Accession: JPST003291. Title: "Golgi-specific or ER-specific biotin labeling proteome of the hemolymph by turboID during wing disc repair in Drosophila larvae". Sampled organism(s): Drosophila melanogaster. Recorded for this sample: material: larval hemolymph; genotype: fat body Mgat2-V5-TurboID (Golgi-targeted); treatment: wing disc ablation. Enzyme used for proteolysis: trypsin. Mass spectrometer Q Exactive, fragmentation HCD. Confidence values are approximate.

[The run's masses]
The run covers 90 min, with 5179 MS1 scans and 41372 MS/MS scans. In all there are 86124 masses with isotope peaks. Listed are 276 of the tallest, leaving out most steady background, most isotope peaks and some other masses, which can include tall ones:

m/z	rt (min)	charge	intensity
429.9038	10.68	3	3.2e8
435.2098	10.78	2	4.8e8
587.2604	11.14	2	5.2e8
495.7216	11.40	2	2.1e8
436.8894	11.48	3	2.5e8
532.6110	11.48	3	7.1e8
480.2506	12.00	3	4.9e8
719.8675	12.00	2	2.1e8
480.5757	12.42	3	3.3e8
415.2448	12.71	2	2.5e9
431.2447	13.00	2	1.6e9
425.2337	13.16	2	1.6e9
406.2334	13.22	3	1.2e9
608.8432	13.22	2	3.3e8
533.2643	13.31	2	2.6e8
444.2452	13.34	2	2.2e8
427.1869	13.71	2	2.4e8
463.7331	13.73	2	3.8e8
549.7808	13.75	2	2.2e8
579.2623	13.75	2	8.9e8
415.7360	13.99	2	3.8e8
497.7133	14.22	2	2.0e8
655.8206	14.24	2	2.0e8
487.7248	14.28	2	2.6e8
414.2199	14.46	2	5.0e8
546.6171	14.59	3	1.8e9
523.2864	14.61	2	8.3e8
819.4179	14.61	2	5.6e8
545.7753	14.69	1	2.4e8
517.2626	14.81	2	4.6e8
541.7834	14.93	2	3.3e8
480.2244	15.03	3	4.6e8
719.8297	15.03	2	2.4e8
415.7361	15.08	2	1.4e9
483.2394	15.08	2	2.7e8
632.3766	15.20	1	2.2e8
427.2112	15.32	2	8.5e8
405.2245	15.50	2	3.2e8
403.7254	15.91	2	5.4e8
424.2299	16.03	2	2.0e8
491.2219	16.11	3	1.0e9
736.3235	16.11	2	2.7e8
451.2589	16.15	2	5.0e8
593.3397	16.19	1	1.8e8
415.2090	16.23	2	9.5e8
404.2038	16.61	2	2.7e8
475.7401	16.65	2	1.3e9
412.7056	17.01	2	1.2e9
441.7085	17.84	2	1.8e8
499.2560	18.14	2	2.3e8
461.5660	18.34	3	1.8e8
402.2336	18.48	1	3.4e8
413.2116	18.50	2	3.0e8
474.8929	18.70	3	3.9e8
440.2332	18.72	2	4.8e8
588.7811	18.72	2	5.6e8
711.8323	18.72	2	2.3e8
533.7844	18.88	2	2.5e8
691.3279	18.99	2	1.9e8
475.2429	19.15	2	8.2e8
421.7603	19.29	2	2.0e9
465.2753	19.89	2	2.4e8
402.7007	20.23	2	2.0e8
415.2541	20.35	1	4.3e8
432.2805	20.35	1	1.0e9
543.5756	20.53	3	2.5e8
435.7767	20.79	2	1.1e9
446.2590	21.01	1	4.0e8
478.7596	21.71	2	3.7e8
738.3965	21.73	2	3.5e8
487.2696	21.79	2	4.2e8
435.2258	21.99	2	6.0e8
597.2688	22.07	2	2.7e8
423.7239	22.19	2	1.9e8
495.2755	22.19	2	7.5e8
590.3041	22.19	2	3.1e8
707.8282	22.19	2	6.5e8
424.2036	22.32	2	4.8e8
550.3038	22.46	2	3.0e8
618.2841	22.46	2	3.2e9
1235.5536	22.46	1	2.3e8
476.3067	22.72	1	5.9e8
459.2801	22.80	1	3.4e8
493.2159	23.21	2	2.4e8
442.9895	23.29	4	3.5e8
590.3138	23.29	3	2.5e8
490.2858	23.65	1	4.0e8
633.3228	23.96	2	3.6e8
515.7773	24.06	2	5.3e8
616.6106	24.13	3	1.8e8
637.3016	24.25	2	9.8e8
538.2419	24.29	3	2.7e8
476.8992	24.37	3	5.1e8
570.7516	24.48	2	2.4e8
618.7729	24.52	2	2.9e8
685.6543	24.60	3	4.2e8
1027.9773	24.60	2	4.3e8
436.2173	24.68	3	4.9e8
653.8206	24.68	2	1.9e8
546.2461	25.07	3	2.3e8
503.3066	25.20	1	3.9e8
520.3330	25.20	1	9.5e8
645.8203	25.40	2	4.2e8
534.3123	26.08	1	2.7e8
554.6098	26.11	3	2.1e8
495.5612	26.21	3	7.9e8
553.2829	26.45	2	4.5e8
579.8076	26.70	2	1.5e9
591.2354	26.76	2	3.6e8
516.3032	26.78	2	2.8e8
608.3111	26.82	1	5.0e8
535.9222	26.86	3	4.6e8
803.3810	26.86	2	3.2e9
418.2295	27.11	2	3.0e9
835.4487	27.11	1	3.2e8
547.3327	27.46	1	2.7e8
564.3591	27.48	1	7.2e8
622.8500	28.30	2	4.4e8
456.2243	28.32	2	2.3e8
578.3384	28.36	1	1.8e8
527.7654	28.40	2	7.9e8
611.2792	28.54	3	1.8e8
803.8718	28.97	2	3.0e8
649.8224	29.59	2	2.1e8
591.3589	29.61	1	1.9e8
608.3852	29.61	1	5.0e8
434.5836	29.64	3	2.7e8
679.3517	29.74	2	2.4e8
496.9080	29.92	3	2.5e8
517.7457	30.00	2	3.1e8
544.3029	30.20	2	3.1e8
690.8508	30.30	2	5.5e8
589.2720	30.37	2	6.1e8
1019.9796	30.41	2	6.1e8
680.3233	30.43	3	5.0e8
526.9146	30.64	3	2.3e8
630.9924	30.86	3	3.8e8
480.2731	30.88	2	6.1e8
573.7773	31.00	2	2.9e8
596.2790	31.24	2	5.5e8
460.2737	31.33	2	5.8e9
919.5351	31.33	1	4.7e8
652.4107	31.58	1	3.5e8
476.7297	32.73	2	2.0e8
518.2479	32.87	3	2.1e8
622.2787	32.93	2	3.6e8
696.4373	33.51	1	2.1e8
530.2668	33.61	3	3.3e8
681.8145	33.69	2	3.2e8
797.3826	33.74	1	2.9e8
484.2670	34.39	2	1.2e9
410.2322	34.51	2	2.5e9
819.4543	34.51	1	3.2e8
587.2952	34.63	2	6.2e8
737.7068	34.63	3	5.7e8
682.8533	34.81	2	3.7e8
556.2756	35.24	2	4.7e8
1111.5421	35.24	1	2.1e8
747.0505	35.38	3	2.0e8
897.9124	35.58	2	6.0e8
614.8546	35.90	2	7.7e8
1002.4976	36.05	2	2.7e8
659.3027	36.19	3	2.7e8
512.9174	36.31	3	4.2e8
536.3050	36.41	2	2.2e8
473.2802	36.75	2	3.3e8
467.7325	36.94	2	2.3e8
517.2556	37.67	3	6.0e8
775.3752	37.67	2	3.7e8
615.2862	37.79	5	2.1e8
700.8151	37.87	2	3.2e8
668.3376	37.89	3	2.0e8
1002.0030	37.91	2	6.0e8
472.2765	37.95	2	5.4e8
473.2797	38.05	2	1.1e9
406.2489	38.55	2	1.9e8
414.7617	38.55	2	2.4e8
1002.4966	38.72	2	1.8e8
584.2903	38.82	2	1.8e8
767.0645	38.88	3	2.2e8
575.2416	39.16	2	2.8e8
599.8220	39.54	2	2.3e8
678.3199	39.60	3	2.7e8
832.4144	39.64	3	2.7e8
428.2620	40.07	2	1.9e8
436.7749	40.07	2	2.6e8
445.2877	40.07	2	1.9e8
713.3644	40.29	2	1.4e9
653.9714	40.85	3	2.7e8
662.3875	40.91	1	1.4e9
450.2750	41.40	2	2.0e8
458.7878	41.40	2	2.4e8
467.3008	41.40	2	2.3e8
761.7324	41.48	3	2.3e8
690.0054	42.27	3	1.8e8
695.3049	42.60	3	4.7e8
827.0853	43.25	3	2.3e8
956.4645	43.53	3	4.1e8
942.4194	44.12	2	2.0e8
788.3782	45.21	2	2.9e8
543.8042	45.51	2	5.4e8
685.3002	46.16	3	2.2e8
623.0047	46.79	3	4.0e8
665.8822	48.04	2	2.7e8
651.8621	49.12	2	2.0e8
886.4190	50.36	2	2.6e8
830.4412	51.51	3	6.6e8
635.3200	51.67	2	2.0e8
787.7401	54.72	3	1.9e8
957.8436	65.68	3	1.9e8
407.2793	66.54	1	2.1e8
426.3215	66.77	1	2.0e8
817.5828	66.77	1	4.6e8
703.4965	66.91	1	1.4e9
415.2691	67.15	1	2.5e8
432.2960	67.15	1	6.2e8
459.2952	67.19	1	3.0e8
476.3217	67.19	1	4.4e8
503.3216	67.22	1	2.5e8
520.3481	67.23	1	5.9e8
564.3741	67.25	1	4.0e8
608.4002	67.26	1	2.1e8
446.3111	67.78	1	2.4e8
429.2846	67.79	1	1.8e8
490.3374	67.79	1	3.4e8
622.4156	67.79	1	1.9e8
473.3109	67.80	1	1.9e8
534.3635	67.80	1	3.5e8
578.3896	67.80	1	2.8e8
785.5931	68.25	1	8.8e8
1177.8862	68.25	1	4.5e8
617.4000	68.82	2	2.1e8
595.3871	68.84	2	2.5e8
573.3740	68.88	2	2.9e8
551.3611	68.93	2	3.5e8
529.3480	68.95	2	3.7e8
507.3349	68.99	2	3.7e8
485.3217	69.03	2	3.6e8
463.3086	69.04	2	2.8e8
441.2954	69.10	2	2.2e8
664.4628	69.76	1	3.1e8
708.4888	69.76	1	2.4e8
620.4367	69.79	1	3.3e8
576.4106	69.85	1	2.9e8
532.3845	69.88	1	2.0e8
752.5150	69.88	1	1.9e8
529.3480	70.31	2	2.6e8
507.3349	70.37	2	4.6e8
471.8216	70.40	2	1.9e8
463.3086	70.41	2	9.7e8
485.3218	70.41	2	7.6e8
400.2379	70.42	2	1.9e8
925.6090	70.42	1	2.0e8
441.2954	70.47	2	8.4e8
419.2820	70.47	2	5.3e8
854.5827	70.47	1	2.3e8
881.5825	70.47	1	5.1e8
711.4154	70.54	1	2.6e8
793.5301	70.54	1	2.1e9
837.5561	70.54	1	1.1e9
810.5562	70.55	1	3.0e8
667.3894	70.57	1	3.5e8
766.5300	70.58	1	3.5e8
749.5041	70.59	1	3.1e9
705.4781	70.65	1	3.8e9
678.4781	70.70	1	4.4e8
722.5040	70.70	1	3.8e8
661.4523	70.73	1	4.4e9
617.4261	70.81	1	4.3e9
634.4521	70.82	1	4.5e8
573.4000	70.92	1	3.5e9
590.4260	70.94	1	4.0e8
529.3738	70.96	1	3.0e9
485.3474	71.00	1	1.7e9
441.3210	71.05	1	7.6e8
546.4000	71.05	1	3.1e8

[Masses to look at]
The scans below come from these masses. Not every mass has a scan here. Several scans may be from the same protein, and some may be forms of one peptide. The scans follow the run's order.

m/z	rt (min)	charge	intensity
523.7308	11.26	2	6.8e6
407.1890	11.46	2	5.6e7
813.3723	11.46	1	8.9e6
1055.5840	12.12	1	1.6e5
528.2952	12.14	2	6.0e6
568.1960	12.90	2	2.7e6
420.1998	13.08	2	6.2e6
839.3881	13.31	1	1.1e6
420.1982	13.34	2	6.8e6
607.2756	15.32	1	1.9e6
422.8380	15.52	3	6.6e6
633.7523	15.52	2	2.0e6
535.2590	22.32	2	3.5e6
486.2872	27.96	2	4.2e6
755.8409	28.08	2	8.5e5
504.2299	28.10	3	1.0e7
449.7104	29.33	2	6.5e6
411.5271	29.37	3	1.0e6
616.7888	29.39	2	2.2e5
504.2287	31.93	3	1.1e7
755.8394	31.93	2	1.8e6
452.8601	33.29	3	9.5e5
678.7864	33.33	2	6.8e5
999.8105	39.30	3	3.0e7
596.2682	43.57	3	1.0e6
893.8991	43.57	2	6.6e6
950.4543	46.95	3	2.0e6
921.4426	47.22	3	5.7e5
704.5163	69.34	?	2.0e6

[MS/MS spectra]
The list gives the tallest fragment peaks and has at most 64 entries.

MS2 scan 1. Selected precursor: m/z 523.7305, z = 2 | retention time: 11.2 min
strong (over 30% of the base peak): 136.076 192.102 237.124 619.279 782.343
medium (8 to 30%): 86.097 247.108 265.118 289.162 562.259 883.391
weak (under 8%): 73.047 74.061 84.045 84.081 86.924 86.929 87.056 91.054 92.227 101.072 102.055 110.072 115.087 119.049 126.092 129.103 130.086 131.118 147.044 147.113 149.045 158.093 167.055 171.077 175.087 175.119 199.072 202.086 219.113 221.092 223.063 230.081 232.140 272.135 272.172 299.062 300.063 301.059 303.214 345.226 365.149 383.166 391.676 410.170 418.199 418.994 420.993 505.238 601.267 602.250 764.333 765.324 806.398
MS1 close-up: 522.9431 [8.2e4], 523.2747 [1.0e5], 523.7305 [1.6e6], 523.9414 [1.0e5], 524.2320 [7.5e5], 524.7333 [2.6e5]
Proposed sequence: YTYGGSEGGR
How sure: confident
Protein: Hemolectin, isoform A (Hml, Q9VU94)
Fragment assignments:
* 74.061 = immonium T
* 84.045 = immonium E-H2O
* 102.055 = immonium E
* 136.076 = immonium Y
* 158.093 = y1-NH3+
* 175.119 = y1+
* 221.092 = int. YG
* 232.140 = y2+
* 237.124 = a2+
* 247.108 = b2-H2O+
* 265.118 = b2+
* 272.135 = y3-NH3+
* 289.162 = y3+
* 365.149 = int. YGGS
* 383.166 = y8-NH3++
* 391.676 = y8++
* 410.170 = b3-H2O+
* 505.238 = y5+
* 562.259 = y6+
* 601.267 = y7-H2O+
* 602.250 = y7-NH3+
* 619.279 = y7+
* 764.333 = y8-H2O+
* 765.324 = y8-NH3+
* 782.343 = y8+
* 883.391 = y9+

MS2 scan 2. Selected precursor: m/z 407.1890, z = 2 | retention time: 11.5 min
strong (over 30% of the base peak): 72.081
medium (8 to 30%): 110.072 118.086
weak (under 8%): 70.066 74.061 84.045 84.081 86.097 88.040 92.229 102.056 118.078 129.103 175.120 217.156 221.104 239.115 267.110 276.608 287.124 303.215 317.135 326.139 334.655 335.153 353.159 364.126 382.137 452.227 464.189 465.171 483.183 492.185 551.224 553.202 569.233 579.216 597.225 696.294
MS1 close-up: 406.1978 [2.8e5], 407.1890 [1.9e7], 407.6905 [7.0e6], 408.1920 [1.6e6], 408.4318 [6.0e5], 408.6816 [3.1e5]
Proposed sequence: DEHTNVV
How sure: probable
Protein: Larval serum protein 2 (Lsp2, Q24388)
Fragment assignments:
* 72.081 = immonium V
* 74.061 = immonium T
* 84.045 = immonium E-H2O
* 88.040 = a1+
* 102.056 = immonium E
* 110.072 = immonium H
* 118.086 = y1+
* 217.156 = y2+
* 221.104 = int. HT-H2O
* 239.115 = int. HT
* 267.110 = int. EH
* 353.159 = int. HTN
* 364.126 = b3-H2O+
* 382.137 = b3+
* 452.227 = int. HTNV
* 465.171 = b4-H2O+
* 483.183 = b4+
* 569.233 = a5+
* 579.216 = b5-H2O+
* 597.225 = b5+
* 696.294 = b6+

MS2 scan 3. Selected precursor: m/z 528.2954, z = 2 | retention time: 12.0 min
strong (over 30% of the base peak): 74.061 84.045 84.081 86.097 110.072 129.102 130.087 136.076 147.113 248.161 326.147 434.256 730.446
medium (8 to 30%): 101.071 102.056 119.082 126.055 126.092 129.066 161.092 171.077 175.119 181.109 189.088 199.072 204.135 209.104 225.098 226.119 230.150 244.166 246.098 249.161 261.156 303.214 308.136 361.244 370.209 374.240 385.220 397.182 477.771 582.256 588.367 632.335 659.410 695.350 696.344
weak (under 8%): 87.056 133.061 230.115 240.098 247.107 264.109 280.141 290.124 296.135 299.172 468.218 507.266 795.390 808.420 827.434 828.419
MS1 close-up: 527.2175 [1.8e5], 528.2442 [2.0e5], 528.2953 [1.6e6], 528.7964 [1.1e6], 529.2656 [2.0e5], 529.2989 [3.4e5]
Proposed sequence: TSHAAGGLLTK
How sure: confident
Protein: Hemolectin, isoform A (Hml, Q9VU94)
Fragment assignments:
* 74.061 = a1+
* 84.081 = immonium K-NH3
* 86.097 = immonium L/I
* 101.071 = int. AG-CO
* 110.072 = immonium H
* 129.066 = int. AG
* 129.102 = y1-H2O+
* 130.087 = y1-NH3+
* 147.113 = y1+
* 161.092 = a2+
* 171.077 = b2-H2O+
* 181.109 = int. HA-CO
* 189.088 = b2+
* 209.104 = int. HA
* 225.098 = int. SH
* 230.150 = y2-H2O+
* 248.161 = y2+
* 280.141 = int. HAA
* 296.135 = int. SHA
* 299.172 = int. AGGL
* 308.136 = b3-H2O+
* 326.147 = b3+
* 361.244 = y3+
* 397.182 = b4+
* 434.256 = y9++
* 468.218 = b5+
* 477.771 = y10++
* 582.256 = b7+
* 588.367 = y6+
* 659.410 = y7+
* 695.350 = b8+
* 730.446 = y8+
* 808.420 = b9+

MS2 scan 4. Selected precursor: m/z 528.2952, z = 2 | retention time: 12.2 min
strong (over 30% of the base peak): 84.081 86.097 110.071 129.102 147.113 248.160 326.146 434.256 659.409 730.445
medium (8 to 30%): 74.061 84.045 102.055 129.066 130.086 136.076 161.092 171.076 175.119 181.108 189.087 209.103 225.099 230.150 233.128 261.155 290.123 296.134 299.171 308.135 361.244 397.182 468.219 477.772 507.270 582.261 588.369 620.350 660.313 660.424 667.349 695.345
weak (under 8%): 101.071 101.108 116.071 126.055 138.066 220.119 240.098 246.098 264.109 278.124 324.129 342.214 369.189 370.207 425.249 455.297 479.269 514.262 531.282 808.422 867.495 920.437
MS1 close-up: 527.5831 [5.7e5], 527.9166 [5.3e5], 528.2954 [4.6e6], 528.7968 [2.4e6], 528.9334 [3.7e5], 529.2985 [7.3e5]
The same precursor as scan 3 and at about the same time. Recurring here: that scan's y1+, y2+, y3+, y6+, y7+, y8+, y9++ and y10++.
Proposed sequence: TSHAAGGLLTK
How sure: confident
Protein: Hemolectin, isoform A (Hml, Q9VU94)
Fragment assignments:
* 74.061 = a1+
* 84.081 = immonium K-NH3
* 86.097 = immonium L/I
* 101.071 = int. AG-CO
* 101.108 = immonium K
* 110.071 = immonium H
* 129.066 = int. AG
* 129.102 = y1-H2O+
* 130.086 = y1-NH3+
* 147.113 = y1+
* 161.092 = a2+
* 171.076 = b2-H2O+
* 181.108 = int. HA-CO
* 189.087 = b2+
* 209.103 = int. HA
* 225.099 = int. SH
* 230.150 = y2-H2O+
* 248.160 = y2+
* 278.124 = int. SHA-H2O
* 296.134 = int. SHA
* 299.171 = int. AGGL
* 308.135 = b3-H2O+
* 326.146 = b3+
* 361.244 = y3+
* 369.189 = a4+
* 397.182 = b4+
* 425.249 = y9-H2O++
* 434.256 = y9++
* 468.219 = b5+
* 477.772 = y10++
* 582.261 = b7+
* 588.369 = y6+
* 659.409 = y7+
* 667.349 = a8+
* 695.345 = b8+
* 730.445 = y8+

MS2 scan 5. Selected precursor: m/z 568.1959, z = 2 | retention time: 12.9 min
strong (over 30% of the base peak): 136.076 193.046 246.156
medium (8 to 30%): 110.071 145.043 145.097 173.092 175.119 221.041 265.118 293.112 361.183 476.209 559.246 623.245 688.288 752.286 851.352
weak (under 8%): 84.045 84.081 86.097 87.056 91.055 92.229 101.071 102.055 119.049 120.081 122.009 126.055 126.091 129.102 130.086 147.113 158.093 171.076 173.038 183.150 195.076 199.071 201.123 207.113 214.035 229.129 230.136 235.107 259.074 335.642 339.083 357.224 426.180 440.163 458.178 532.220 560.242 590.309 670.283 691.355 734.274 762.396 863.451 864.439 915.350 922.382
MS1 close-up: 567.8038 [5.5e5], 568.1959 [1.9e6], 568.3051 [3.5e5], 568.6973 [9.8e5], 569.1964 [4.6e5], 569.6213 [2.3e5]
Proposed sequence: C[+45.9877]AYEM[+15.9949]DDAR
How sure: probable
Protein: Hemolectin, isoform A (Hml, Q9VU94)
Fragment assignments:
* 84.045 = immonium E-H2O
* 102.055 = immonium E
* 122.009 = a1+
* 136.076 = immonium Y
* 158.093 = y1-NH3+
* 175.119 = y1+
* 193.046 = a2+
* 207.113 = int. AY-CO
* 221.041 = b2+
* 229.129 = y2-NH3+
* 235.107 = int. AY
* 246.156 = y2+
* 265.118 = int. YE-CO
* 293.112 = int. YE
* 361.183 = y3+
* 426.180 = y7-CH4SO++
* 458.178 = y7++
* 476.209 = y4+
* 559.246 = y5-CH4SO+
* 623.245 = y5+
* 688.288 = y6-CH4SO+
* 734.274 = y6-H2O+
* 752.286 = y6+
* 851.352 = y7-CH4SO+
* 915.350 = y7+

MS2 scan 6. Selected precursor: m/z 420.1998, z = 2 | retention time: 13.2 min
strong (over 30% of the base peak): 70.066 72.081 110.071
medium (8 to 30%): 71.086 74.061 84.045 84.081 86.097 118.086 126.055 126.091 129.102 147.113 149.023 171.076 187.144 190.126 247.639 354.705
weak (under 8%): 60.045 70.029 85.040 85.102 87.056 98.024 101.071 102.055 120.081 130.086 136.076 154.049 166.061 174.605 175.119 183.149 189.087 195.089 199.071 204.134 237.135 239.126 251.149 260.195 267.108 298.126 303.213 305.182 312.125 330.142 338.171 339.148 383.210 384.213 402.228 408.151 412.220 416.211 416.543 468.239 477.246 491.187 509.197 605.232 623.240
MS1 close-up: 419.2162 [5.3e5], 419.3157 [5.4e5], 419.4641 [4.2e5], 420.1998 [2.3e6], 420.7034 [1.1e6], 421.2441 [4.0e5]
Proposed sequence: [Delta:H(2)C(2)]-DEHTNVV
How sure: possible
Protein: Larval serum protein 2 (Lsp2, Q24388), if the peptide is right
Fragment assignments:
* 72.081 = immonium V
* 74.061 = immonium T
* 84.045 = immonium E-H2O
* 87.056 = immonium N
* 102.055 = immonium E
* 110.071 = immonium H
* 118.086 = y1+
* 312.125 = b5++
* 408.151 = b3+
* 491.187 = b4-H2O+
* 509.197 = b4+
* 605.232 = b5-H2O+
* 623.240 = b5+

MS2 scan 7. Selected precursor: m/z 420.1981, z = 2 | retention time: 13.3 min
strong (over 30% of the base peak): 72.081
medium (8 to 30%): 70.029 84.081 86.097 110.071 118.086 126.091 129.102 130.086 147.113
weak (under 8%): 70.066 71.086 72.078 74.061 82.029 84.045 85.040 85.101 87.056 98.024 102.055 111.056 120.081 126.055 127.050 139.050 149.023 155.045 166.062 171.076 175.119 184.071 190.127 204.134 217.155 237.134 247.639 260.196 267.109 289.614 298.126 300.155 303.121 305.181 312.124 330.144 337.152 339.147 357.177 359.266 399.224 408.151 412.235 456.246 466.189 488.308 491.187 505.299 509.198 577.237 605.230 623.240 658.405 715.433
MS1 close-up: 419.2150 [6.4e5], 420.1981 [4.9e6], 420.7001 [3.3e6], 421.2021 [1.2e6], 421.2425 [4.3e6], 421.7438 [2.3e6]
Compared with scan 2, this peptide measures about 26.02 Da heavier. The peaks in common include that scan's y1+ and y2+. Shifted by that mass: that scan's b3+ to 408.151, b4+ to 509.198, b5+ to 623.240.
Proposed sequence: [Delta:H(2)C(2)]-DEHTNVV
How sure: probable
Protein: Larval serum protein 2 (Lsp2, Q24388)
Fragment assignments:
* 72.081 = immonium V
* 74.061 = immonium T
* 84.045 = immonium E-H2O
* 87.056 = immonium N
* 102.055 = immonium E
* 110.071 = immonium H
* 118.086 = y1+
* 217.155 = y2+
* 267.109 = int. EH
* 303.121 = b5-H2O++
* 312.124 = b5++
* 408.151 = b3+
* 491.187 = b4-H2O+
* 509.198 = b4+
* 605.230 = b5-H2O+
* 623.240 = b5+

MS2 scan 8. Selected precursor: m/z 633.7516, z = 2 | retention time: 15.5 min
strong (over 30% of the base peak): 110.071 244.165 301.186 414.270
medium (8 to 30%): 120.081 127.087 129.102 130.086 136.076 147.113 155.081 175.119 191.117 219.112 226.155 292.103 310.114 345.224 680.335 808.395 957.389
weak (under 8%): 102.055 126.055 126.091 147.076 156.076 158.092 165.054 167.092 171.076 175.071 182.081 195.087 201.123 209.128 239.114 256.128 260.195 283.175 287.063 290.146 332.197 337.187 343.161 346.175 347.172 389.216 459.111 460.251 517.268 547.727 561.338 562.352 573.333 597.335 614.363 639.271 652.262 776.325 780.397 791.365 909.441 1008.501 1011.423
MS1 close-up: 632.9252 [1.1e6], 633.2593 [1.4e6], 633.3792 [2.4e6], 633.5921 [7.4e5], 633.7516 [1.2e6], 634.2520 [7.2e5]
Proposed sequence: GDHC[+45.9877]QYNIDR
How sure: probable
Protein: Hemolectin, isoform A (Hml, Q9VU94)
Fragment assignments:
* 110.071 = immonium H
* 136.076 = immonium Y
* 158.092 = y1-NH3+
* 175.119 = y1+
* 290.146 = y2+
* 292.103 = b3-H2O+
* 310.114 = b3+
* 343.161 = int. NID
* 459.111 = b4+
* 517.268 = y4+
* 547.727 = y8++
* 680.335 = y5+
* 791.365 = y6-NH3+
* 808.395 = y6+
* 957.389 = y7+

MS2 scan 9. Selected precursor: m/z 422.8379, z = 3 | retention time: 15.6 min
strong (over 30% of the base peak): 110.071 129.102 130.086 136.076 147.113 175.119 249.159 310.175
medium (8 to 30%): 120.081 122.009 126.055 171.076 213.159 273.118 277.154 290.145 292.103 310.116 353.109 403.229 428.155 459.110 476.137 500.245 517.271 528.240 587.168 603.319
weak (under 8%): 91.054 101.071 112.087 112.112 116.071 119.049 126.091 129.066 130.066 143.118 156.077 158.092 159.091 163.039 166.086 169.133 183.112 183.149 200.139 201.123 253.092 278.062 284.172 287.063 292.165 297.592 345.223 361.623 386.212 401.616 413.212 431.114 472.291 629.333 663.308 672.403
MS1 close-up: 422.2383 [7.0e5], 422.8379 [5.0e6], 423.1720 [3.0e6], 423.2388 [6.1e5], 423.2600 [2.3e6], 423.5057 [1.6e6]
Same neutral mass as scan 8, in a different charge state and at about the same time. Recurring here: that scan's b3+, b4+, y1+, y2+ and y4+.
Proposed sequence: GDHC[+45.9877]QYNIDR
How sure: probable
Protein: Hemolectin, isoform A (Hml, Q9VU94)
Fragment assignments:
* 101.071 = immonium Q
* 110.071 = immonium H
* 112.087 = immonium R-NH3
* 136.076 = immonium Y
* 158.092 = y1-NH3+
* 175.119 = y1+
* 253.092 = int. DH
* 273.118 = y2-NH3+
* 278.062 = int. C[+45.9877]Q
* 287.063 = int. HC[+45.9877]
* 290.145 = y2+
* 292.103 = b3-H2O+
* 310.116 = b3+
* 403.229 = y3+
* 431.114 = a4+
* 459.110 = b4+
* 500.245 = y4-NH3+
* 517.271 = y4+
* 587.168 = b5+
* 663.308 = y5-NH3+

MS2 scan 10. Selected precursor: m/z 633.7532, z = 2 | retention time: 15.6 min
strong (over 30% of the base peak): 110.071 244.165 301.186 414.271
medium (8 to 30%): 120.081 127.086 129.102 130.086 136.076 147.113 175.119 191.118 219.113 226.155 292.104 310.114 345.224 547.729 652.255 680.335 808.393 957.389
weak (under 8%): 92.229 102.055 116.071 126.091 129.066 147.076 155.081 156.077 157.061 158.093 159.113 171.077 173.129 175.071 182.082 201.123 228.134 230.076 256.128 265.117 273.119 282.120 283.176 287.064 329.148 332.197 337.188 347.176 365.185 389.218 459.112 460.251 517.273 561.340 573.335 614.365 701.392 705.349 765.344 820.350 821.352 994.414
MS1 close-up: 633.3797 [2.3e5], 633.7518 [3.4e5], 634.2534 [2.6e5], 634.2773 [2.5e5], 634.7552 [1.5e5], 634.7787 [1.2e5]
The same neutral mass as scan 9, in a different charge state and at about the same time. Shared peaks include that scan's b3+, b4+, y1+ and y4+.
Proposed sequence: GDHC[+45.9877]QYNIDR
How sure: probable
Protein: Hemolectin, isoform A (Hml, Q9VU94)
Fragment assignments:
* 110.071 = immonium H
* 136.076 = immonium Y
* 158.093 = y1-NH3+
* 175.119 = y1+
* 273.119 = y2-NH3+
* 282.120 = a3+
* 292.104 = b3-H2O+
* 310.114 = b3+
* 459.112 = b4+
* 517.273 = y4+
* 547.729 = y8++
* 680.335 = y5+
* 808.393 = y6+
* 957.389 = y7+

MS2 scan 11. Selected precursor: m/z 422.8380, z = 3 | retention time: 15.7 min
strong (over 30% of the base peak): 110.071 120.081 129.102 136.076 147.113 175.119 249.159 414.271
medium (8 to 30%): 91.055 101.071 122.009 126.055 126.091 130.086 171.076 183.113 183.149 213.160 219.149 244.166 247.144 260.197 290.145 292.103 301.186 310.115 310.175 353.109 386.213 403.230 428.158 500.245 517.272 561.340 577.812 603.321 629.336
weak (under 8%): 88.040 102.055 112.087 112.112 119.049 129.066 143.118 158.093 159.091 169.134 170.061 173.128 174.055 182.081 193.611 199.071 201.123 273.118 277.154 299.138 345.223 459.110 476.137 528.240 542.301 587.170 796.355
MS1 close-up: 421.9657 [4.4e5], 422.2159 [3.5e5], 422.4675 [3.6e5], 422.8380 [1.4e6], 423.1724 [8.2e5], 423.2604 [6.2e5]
Same precursor as scan 9 and at about the same time. Shared peaks include that scan's b3+, b4+, b5+, y1+, y2+, y3+ and y4+.
Proposed sequence: GDHC[+45.9877]QYNIDR
How sure: probable
Protein: Hemolectin, isoform A (Hml, Q9VU94)
Fragment assignments:
* 88.040 = immonium D
* 101.071 = immonium Q
* 110.071 = immonium H
* 112.087 = immonium R-NH3
* 136.076 = immonium Y
* 158.093 = y1-NH3+
* 175.119 = y1+
* 273.118 = y2-NH3+
* 290.145 = y2+
* 292.103 = b3-H2O+
* 310.115 = b3+
* 403.230 = y3+
* 459.110 = b4+
* 500.245 = y4-NH3+
* 517.272 = y4+
* 587.170 = b5+

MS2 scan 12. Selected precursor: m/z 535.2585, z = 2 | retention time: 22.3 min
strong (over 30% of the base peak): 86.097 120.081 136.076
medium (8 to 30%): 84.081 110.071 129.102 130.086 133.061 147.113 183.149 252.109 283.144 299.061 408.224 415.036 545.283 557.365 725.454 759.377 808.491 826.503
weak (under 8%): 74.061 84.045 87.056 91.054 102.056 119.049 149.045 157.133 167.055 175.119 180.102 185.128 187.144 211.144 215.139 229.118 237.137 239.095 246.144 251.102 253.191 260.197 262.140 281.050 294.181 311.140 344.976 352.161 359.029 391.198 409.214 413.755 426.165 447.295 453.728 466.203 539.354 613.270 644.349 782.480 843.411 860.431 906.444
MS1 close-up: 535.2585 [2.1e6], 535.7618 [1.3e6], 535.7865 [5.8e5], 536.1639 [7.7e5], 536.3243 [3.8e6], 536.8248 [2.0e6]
Proposed sequence: YFDVHNFK
How sure: confident
Protein: Larval serum protein 2 (Lsp2, Q24388)
Fragment assignments:
* 84.081 = immonium K-NH3
* 87.056 = immonium N
* 110.071 = immonium H
* 120.081 = immonium F
* 129.102 = y1-H2O+
* 130.086 = y1-NH3+
* 136.076 = immonium Y
* 147.113 = y1+
* 252.109 = int. HN
* 283.144 = a2+
* 294.181 = y2+
* 311.140 = b2+
* 352.161 = int. DVH
* 391.198 = y3-NH3+
* 408.224 = y3+
* 426.165 = b3+
* 453.728 = y7++
* 466.203 = int. DVHN
* 545.283 = y4+
* 644.349 = y5+
* 759.377 = y6+
* 906.444 = y7+

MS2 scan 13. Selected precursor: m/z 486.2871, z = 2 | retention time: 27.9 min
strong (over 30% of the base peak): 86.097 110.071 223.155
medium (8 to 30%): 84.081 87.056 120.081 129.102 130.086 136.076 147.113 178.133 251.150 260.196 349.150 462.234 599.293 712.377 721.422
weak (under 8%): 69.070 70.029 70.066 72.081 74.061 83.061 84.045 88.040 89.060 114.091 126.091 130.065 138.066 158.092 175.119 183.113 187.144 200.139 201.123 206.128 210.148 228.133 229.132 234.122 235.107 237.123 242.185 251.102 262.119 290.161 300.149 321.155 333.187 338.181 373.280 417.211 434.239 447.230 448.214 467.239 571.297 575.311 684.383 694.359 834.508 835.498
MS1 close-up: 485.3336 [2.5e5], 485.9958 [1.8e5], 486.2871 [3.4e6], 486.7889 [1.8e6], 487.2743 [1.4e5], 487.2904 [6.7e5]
Proposed sequence: HISFNILK
How sure: confident
Protein: Hemolectin, isoform A (Hml, Q9VU94)
Fragment assignments:
* 84.081 = immonium K-NH3
* 86.097 = immonium L/I
* 87.056 = immonium N
* 110.071 = immonium H
* 120.081 = immonium F
* 129.102 = y1-H2O+
* 130.086 = y1-NH3+
* 147.113 = y1+
* 183.113 = int. IS-H2O
* 200.139 = int. NI-CO
* 201.123 = int. IS
* 223.155 = a2+
* 228.133 = int. NI
* 234.122 = b4-H2O++
* 235.107 = int. SF
* 242.185 = y2-H2O+
* 251.150 = b2+
* 260.196 = y2+
* 262.119 = int. FN
* 300.149 = b5++
* 338.181 = b3+
* 349.150 = int. SFN
* 373.280 = y3+
* 462.234 = int. ISFN
* 467.239 = b4-H2O+
* 571.297 = a5+
* 599.293 = b5+
* 684.383 = a6+
* 694.359 = b6-H2O+
* 712.377 = b6+
* 721.422 = y6+
* 834.508 = y7+

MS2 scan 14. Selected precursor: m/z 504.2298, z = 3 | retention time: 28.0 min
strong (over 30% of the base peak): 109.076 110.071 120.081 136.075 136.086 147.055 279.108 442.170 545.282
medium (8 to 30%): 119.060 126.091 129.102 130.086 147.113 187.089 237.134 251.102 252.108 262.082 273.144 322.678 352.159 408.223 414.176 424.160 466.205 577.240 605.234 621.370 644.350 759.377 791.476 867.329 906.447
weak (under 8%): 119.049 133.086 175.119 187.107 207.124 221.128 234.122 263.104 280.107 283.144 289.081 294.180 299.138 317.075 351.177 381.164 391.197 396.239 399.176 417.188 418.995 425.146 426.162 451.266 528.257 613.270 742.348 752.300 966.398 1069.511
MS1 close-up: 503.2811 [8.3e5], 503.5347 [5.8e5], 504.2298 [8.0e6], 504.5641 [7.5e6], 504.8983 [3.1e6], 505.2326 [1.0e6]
Relative to scan 12, this peptide measures about 441.17 Da heavier. Shared peaks include scan 12's y1+, y2+, y3+, y4+, y5+, y6+ and y7+. Shifted by that mass: that scan's b2+ to 752.300 (b5+ here), b3+ to 867.329 (b6+ here).
Proposed sequence: [Delta:H(2)C(2)]-HDYYFDVHNFK
How sure: probable
Protein: Larval serum protein 2 (Lsp2, Q24388)
Fragment assignments:
* 110.071 = immonium H
* 120.081 = immonium F
* 129.102 = y1-H2O+
* 130.086 = y1-NH3+
* 136.075 = immonium Y
* 136.086 = a1+
* 147.113 = y1+
* 237.134 = int. VH
* 252.108 = int. HN
* 263.104 = int. FD
* 273.144 = y4++
* 279.108 = b2+
* 294.180 = y2+
* 322.678 = y5++
* 351.177 = int. VHN
* 352.159 = int. DVH
* 391.197 = y3-NH3+
* 399.176 = int. HNF
* 408.223 = y3+
* 414.176 = a3+
* 424.160 = b3-H2O+
* 426.162 = int. YFD
* 442.170 = b3+
* 466.205 = int. DVHN
* 528.257 = y4-NH3+
* 545.282 = y4+
* 577.240 = a4+
* 605.234 = b4+
* 644.350 = y5+
* 742.348 = y6-NH3+
* 752.300 = b5+
* 759.377 = y6+
* 867.329 = b6+
* 906.447 = y7+
* 966.398 = b7+
* 1069.511 = y8+

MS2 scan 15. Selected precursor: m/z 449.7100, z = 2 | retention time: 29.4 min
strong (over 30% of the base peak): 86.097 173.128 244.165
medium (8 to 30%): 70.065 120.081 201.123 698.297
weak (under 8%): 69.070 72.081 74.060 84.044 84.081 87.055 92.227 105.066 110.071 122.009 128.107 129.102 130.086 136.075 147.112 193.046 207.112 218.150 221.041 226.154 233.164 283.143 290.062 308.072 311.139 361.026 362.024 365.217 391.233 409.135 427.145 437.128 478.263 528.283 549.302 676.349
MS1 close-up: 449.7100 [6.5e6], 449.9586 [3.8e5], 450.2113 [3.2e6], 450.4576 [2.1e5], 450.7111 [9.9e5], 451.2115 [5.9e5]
Proposed sequence: SIC[+45.9877]ASFPK
How sure: probable
Protein: Hemolectin, isoform A (Hml, Q9VU94)
Fragment assignments:
* 70.065 = immonium P
* 84.081 = immonium K-NH3
* 86.097 = immonium L/I
* 120.081 = immonium F
* 129.102 = y1-H2O+
* 130.086 = y1-NH3+
* 147.112 = y1+
* 173.128 = a2+
* 193.046 = int. C[+45.9877]A-CO
* 201.123 = b2+
* 221.041 = int. C[+45.9877]A
* 226.154 = y2-H2O+
* 244.165 = y2+
* 290.062 = int. C[+45.9877]AS-H2O
* 308.072 = int. C[+45.9877]AS
* 391.233 = y3+
* 478.263 = y4+
* 549.302 = y5+
* 698.297 = y6+

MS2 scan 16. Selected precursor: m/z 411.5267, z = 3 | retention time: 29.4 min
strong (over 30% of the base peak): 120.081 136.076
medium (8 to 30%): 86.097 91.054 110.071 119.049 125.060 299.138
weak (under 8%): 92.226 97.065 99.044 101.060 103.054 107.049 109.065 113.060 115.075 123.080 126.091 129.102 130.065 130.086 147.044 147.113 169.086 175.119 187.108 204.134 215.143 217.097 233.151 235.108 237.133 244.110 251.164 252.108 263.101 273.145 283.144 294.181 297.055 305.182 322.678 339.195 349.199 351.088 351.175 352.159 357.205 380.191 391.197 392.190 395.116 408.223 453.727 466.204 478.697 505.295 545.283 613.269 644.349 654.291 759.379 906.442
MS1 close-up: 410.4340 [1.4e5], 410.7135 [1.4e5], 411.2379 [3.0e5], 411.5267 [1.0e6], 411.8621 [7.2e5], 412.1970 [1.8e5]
Against scan 12, this peptide measures about 163.06 Da heavier. Recurring here: scan 12's y1+, y2+, y3+, y4+, y5+, y6+, y7+ and y7++.
Proposed sequence: YYFDVHNFK
How sure: probable
Protein: Larval serum protein 2 (Lsp2, Q24388)
Fragment assignments:
* 110.071 = immonium H
* 120.081 = immonium F
* 129.102 = y1-H2O+
* 130.086 = y1-NH3+
* 136.076 = immonium Y
* 147.113 = y1+
* 235.108 = int. FD-CO
* 237.133 = int. VH
* 252.108 = int. HN
* 263.101 = int. FD
* 273.145 = y4++
* 294.181 = y2+
* 299.138 = a2+
* 322.678 = y5++
* 351.175 = int. VHN
* 352.159 = int. DVH
* 380.191 = y6++
* 391.197 = y3-NH3+
* 408.223 = y3+
* 453.727 = y7++
* 466.204 = int. DVHN
* 545.283 = y4+
* 644.349 = y5+
* 759.379 = y6+
* 906.442 = y7+

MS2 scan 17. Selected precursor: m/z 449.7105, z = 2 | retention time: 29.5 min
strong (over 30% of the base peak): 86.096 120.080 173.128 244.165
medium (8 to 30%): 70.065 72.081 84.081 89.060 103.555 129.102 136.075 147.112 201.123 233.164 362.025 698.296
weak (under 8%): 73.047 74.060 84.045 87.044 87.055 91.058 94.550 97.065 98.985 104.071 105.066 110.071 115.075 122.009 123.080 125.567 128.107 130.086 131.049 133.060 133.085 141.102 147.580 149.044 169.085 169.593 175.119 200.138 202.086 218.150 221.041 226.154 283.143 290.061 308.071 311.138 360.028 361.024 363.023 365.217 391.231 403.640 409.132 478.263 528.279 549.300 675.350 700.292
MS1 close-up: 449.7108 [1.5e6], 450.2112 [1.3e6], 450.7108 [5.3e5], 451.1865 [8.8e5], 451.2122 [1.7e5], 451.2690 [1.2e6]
The same precursor as scan 15 and at about the same time. Recurring here: that scan's b2+, y1+, y2+, y3+, y4+, y5+ and y6+.
Proposed sequence: SIC[+45.9877]ASFPK
How sure: probable
Protein: Hemolectin, isoform A (Hml, Q9VU94)
Fragment assignments:
* 70.065 = immonium P
* 84.081 = immonium K-NH3
* 86.096 = immonium L/I
* 120.080 = immonium F
* 129.102 = y1-H2O+
* 130.086 = y1-NH3+
* 147.112 = y1+
* 173.128 = a2+
* 201.123 = b2+
* 221.041 = int. C[+45.9877]A
* 226.154 = y2-H2O+
* 244.165 = y2+
* 290.061 = int. C[+45.9877]AS-H2O
* 308.071 = int. C[+45.9877]AS
* 391.231 = y3+
* 478.263 = y4+
* 549.300 = y5+
* 698.296 = y6+

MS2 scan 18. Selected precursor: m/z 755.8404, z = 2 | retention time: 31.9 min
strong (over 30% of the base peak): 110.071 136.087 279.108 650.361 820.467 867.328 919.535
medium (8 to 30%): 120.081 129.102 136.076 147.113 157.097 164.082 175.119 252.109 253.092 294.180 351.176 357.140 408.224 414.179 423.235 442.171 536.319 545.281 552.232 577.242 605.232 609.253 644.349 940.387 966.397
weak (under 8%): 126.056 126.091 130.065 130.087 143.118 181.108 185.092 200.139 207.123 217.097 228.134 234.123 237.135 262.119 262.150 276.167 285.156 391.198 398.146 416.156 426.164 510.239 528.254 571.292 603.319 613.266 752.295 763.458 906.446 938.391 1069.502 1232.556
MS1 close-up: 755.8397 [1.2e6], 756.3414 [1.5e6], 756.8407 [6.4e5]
The same neutral mass as scan 14, at another charge, but 4 min later. Shared peaks include that scan's b7+, y1+, y2+, y3+, y4+, y5+, y7+ and y8+.
Proposed sequence: [Delta:H(2)C(2)]-HDYYFDVHNFK
How sure: probable
Protein: Larval serum protein 2 (Lsp2, Q24388)
Fragment assignments:
* 110.071 = immonium H
* 120.081 = immonium F
* 129.102 = y1-H2O+
* 130.087 = y1-NH3+
* 136.076 = immonium Y
* 136.087 = a1+
* 147.113 = y1+
* 164.082 = b1+
* 234.123 = int. NF-CO
* 237.135 = int. VH
* 252.109 = int. HN
* 262.119 = int. NF
* 279.108 = b2+
* 294.180 = y2+
* 351.176 = int. VHN
* 391.198 = y3-NH3+
* 408.224 = y3+
* 414.179 = a3+
* 426.164 = int. YFD
* 442.171 = b3+
* 528.254 = y4-NH3+
* 545.281 = y4+
* 552.232 = b8++
* 577.242 = a4+
* 605.232 = b4+
* 609.253 = b9++
* 644.349 = y5+
* 752.295 = b5+
* 867.328 = b6+
* 906.446 = y7+
* 966.397 = b7+
* 1069.502 = y8+

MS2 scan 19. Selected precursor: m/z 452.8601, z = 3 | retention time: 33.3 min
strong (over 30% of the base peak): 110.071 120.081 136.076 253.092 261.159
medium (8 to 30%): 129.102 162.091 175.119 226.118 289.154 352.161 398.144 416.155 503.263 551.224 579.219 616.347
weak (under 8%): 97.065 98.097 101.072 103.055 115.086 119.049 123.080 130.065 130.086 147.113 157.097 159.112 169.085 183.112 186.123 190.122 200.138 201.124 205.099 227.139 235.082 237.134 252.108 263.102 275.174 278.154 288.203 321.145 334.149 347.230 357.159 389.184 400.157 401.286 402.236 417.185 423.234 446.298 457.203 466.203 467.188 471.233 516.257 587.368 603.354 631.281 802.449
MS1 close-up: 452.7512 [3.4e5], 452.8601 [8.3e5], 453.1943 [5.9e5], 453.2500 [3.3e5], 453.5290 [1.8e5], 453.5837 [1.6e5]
Proposed sequence: HDYYFDVHNF
How sure: confident
Protein: Larval serum protein 2 (Lsp2, Q24388)
Fragment assignments:
* 110.071 = immonium H
* 120.081 = immonium F
* 136.076 = immonium Y
* 235.082 = b2-H2O+
* 237.134 = int. VH
* 252.108 = int. HN
* 253.092 = b2+
* 263.102 = y2-NH3+
* 352.161 = int. DVH
* 398.144 = b3-H2O+
* 400.157 = y3-NH3+
* 416.155 = b3+
* 417.185 = y3+
* 466.203 = int. DVHN
* 516.257 = y4+
* 551.224 = a4+
* 579.219 = b4+
* 631.281 = y5+

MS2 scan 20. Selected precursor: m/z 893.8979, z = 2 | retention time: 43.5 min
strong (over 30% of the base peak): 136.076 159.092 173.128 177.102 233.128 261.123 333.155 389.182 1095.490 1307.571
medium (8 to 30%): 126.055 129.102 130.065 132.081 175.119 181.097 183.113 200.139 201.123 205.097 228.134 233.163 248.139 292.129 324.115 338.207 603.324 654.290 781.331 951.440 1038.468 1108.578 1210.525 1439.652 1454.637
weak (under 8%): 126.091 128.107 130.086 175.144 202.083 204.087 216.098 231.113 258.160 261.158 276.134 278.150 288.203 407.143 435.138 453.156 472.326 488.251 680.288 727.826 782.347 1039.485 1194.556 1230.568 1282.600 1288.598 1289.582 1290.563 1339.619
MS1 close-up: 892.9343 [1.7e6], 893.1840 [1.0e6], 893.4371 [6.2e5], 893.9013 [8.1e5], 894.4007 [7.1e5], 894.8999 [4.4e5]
Proposed sequence: GFQFPDGSGITNIEC[+45.9877]R
How sure: probable
Protein: Hemolectin, isoform A (Hml, Q9VU94)
Fragment assignments:
* 175.119 = y1+
* 177.102 = a2+
* 202.083 = int. GSG
* 205.097 = b2+
* 324.115 = y2+
* 333.155 = b3+
* 453.156 = y3+
* 654.290 = y12++
* 680.288 = y5+
* 727.826 = y13++
* 781.331 = y6+
* 951.440 = y8+
* 1038.468 = y9+
* 1095.490 = y10+
* 1210.525 = y11+
* 1307.571 = y12+
* 1454.637 = y13+

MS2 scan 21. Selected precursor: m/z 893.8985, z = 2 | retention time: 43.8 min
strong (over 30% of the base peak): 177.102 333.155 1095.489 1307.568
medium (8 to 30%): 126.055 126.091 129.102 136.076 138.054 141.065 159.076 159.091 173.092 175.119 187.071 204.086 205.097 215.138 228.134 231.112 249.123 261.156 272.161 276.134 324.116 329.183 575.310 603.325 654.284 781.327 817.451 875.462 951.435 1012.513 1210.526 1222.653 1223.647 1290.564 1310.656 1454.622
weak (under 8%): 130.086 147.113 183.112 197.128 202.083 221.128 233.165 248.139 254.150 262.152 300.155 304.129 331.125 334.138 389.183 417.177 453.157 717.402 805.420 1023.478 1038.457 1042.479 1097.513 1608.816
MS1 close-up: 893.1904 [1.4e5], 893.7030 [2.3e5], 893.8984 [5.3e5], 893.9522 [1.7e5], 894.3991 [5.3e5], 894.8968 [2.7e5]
The same precursor as scan 20 and at about the same time. The peaks in common include scan 20's y6+, y8+, y9+, y10+, y11+, y12+, y12++ and y13+.
Proposed sequence: GFQFPDGSGITNIEC[+45.9877]R
How sure: probable
Protein: Hemolectin, isoform A (Hml, Q9VU94)
Fragment assignments:
* 175.119 = y1+
* 177.102 = a2+
* 197.128 = int. IT-H2O
* 202.083 = int. GSG
* 205.097 = b2+
* 215.138 = int. IT
* 228.134 = int. NI
* 248.139 = int. FQ-CO
* 254.150 = int. GIT-H2O
* 272.161 = int. GIT
* 276.134 = int. FQ
* 324.116 = y2+
* 329.183 = int. ITN
* 333.155 = b3+
* 417.177 = int. FPDG
* 453.157 = y3+
* 654.284 = y12++
* 781.327 = y6+
* 951.435 = y8+
* 1038.457 = y9+
* 1095.489 = y10+
* 1210.526 = y11+
* 1307.568 = y12+
* 1454.622 = y13+

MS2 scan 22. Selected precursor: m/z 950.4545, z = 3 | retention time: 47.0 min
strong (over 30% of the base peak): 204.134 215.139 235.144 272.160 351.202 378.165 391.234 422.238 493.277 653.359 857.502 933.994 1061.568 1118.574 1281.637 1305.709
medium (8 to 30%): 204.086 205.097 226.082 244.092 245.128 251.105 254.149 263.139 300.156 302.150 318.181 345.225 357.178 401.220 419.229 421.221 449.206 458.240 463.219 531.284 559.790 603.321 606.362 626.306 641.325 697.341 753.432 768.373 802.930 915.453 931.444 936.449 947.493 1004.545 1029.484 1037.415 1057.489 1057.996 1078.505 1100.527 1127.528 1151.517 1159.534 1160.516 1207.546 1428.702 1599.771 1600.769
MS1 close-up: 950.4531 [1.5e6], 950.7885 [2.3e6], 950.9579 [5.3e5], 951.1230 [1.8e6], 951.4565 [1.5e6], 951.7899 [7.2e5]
Proposed sequence: TLGFLGM[Oxidation]GGQGSQGNFYGGGGHFLAAFGK
How sure: confident
Protein: Hemolectin, isoform A (Hml, Q9VU94)
Fragment assignments:
* 204.134 = y2+
* 205.097 = int. GF
* 215.139 = b2+
* 254.149 = b3-H2O+
* 272.160 = b3+
* 318.181 = int. LGF
* 351.202 = y3+
* 391.234 = a4+
* 401.220 = b4-H2O+
* 419.229 = b4+
* 422.238 = y4+
* 493.277 = y5+
* 531.284 = y11++
* 559.790 = y12++
* 606.362 = y6+
* 641.325 = y13++
* 753.432 = y7+
* 936.449 = y19++
* 947.493 = y9+
* 1004.545 = y10+
* 1057.489 = y22++
* 1057.996 = y22++ 13C
* 1061.568 = y11+
* 1118.574 = y12+
* 1127.528 = y24-CH4SO++
* 1159.534 = y24++
* 1207.546 = y25-NH3++
* 1281.637 = y13+
* 1428.702 = y14+
* 1599.771 = y16+
* 1600.769 = y16+ 13C

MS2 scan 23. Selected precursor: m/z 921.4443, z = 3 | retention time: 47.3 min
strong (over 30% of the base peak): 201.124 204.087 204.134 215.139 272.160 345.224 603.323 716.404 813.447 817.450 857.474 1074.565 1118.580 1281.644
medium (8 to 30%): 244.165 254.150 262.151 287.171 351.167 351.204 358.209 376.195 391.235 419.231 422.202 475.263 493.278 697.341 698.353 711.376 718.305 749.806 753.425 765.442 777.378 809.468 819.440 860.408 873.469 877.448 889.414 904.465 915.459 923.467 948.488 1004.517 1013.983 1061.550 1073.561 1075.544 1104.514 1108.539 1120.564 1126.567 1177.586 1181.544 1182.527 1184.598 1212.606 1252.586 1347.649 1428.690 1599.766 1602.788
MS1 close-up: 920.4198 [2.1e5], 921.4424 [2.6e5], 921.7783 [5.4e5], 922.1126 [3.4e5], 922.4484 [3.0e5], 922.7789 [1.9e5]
Proposed sequence: TLGFLGM[Oxidation]GGQGQGNFYGGGGHFLAAFGK
How sure: confident
Protein: a variant or close relative of Hemolectin, isoform A (Hml, Q9VU94)
Fragment assignments:
* 204.134 = y2+
* 215.139 = b2+
* 244.165 = a3+
* 254.150 = b3-H2O+
* 272.160 = b3+
* 351.204 = y3+
* 391.235 = a4+
* 419.231 = b4+
* 493.278 = y5+
* 753.425 = y7+
* 873.469 = y8-NH3+
* 1004.517 = y10+
* 1013.983 = y21++
* 1061.550 = y11+
* 1118.580 = y12+
* 1281.644 = y13+
* 1428.690 = y14+
* 1599.766 = y16+

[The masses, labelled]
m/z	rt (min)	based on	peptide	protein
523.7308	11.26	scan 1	YTYGGSEGGR	Hml
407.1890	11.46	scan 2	DEHTNVV	Lsp2
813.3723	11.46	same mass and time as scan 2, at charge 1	DEHTNVV	Lsp2
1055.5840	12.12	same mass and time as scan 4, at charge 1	TSHAAGGLLTK	Hml
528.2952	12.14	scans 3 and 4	TSHAAGGLLTK	Hml
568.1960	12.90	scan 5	C[+45.9877]AYEM[+15.9949]DDAR	Hml
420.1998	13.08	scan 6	[Delta:H(2)C(2)]-DEHTNVV (only a guess)	Lsp2, if the peptide is right
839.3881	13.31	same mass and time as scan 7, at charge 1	[Delta:H(2)C(2)]-DEHTNVV	Lsp2
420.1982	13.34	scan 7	[Delta:H(2)C(2)]-DEHTNVV	Lsp2
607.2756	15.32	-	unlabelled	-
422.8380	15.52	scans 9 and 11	GDHC[+45.9877]QYNIDR	Hml
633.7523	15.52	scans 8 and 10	GDHC[+45.9877]QYNIDR	Hml
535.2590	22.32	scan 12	YFDVHNFK	Lsp2
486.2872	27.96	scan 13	HISFNILK	Hml
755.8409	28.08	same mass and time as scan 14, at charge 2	[Delta:H(2)C(2)]-HDYYFDVHNFK	Lsp2
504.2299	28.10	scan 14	[Delta:H(2)C(2)]-HDYYFDVHNFK	Lsp2
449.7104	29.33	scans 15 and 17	SIC[+45.9877]ASFPK	Hml
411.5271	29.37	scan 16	YYFDVHNFK	Lsp2
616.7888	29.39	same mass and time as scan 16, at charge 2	YYFDVHNFK	Lsp2
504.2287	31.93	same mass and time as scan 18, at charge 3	[Delta:H(2)C(2)]-HDYYFDVHNFK	Lsp2
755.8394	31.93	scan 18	[Delta:H(2)C(2)]-HDYYFDVHNFK	Lsp2
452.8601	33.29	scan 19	HDYYFDVHNF	Lsp2
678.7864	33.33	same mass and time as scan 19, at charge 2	HDYYFDVHNF	Lsp2
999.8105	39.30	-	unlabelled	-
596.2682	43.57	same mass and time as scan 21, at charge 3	GFQFPDGSGITNIEC[+45.9877]R	Hml
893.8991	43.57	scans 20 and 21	GFQFPDGSGITNIEC[+45.9877]R	Hml
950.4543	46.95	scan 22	TLGFLGM[Oxidation]GGQGSQGNFYGGGGHFLAAFGK	Hml
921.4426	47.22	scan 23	TLGFLGM[Oxidation]GGQGQGNFYGGGGHFLAAFGK	a variant or close relative of Hml
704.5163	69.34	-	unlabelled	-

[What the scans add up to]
- Scans 1, 3, 4, 5, 8, 9, 10, 11, 13, 15, 17, 20, 21, 22 and 23: 9 peptides of Hemolectin, isoform A (Hml, Q9VU94) or of its close relatives.
- Scans 2, 7, 12, 14, 16, 18 and 19: 5 peptides of Larval serum protein 2 (Lsp2, Q24388). These scans cover residues 675-685 and 695-701 of its 701 residues. Scan 6 may belong here too.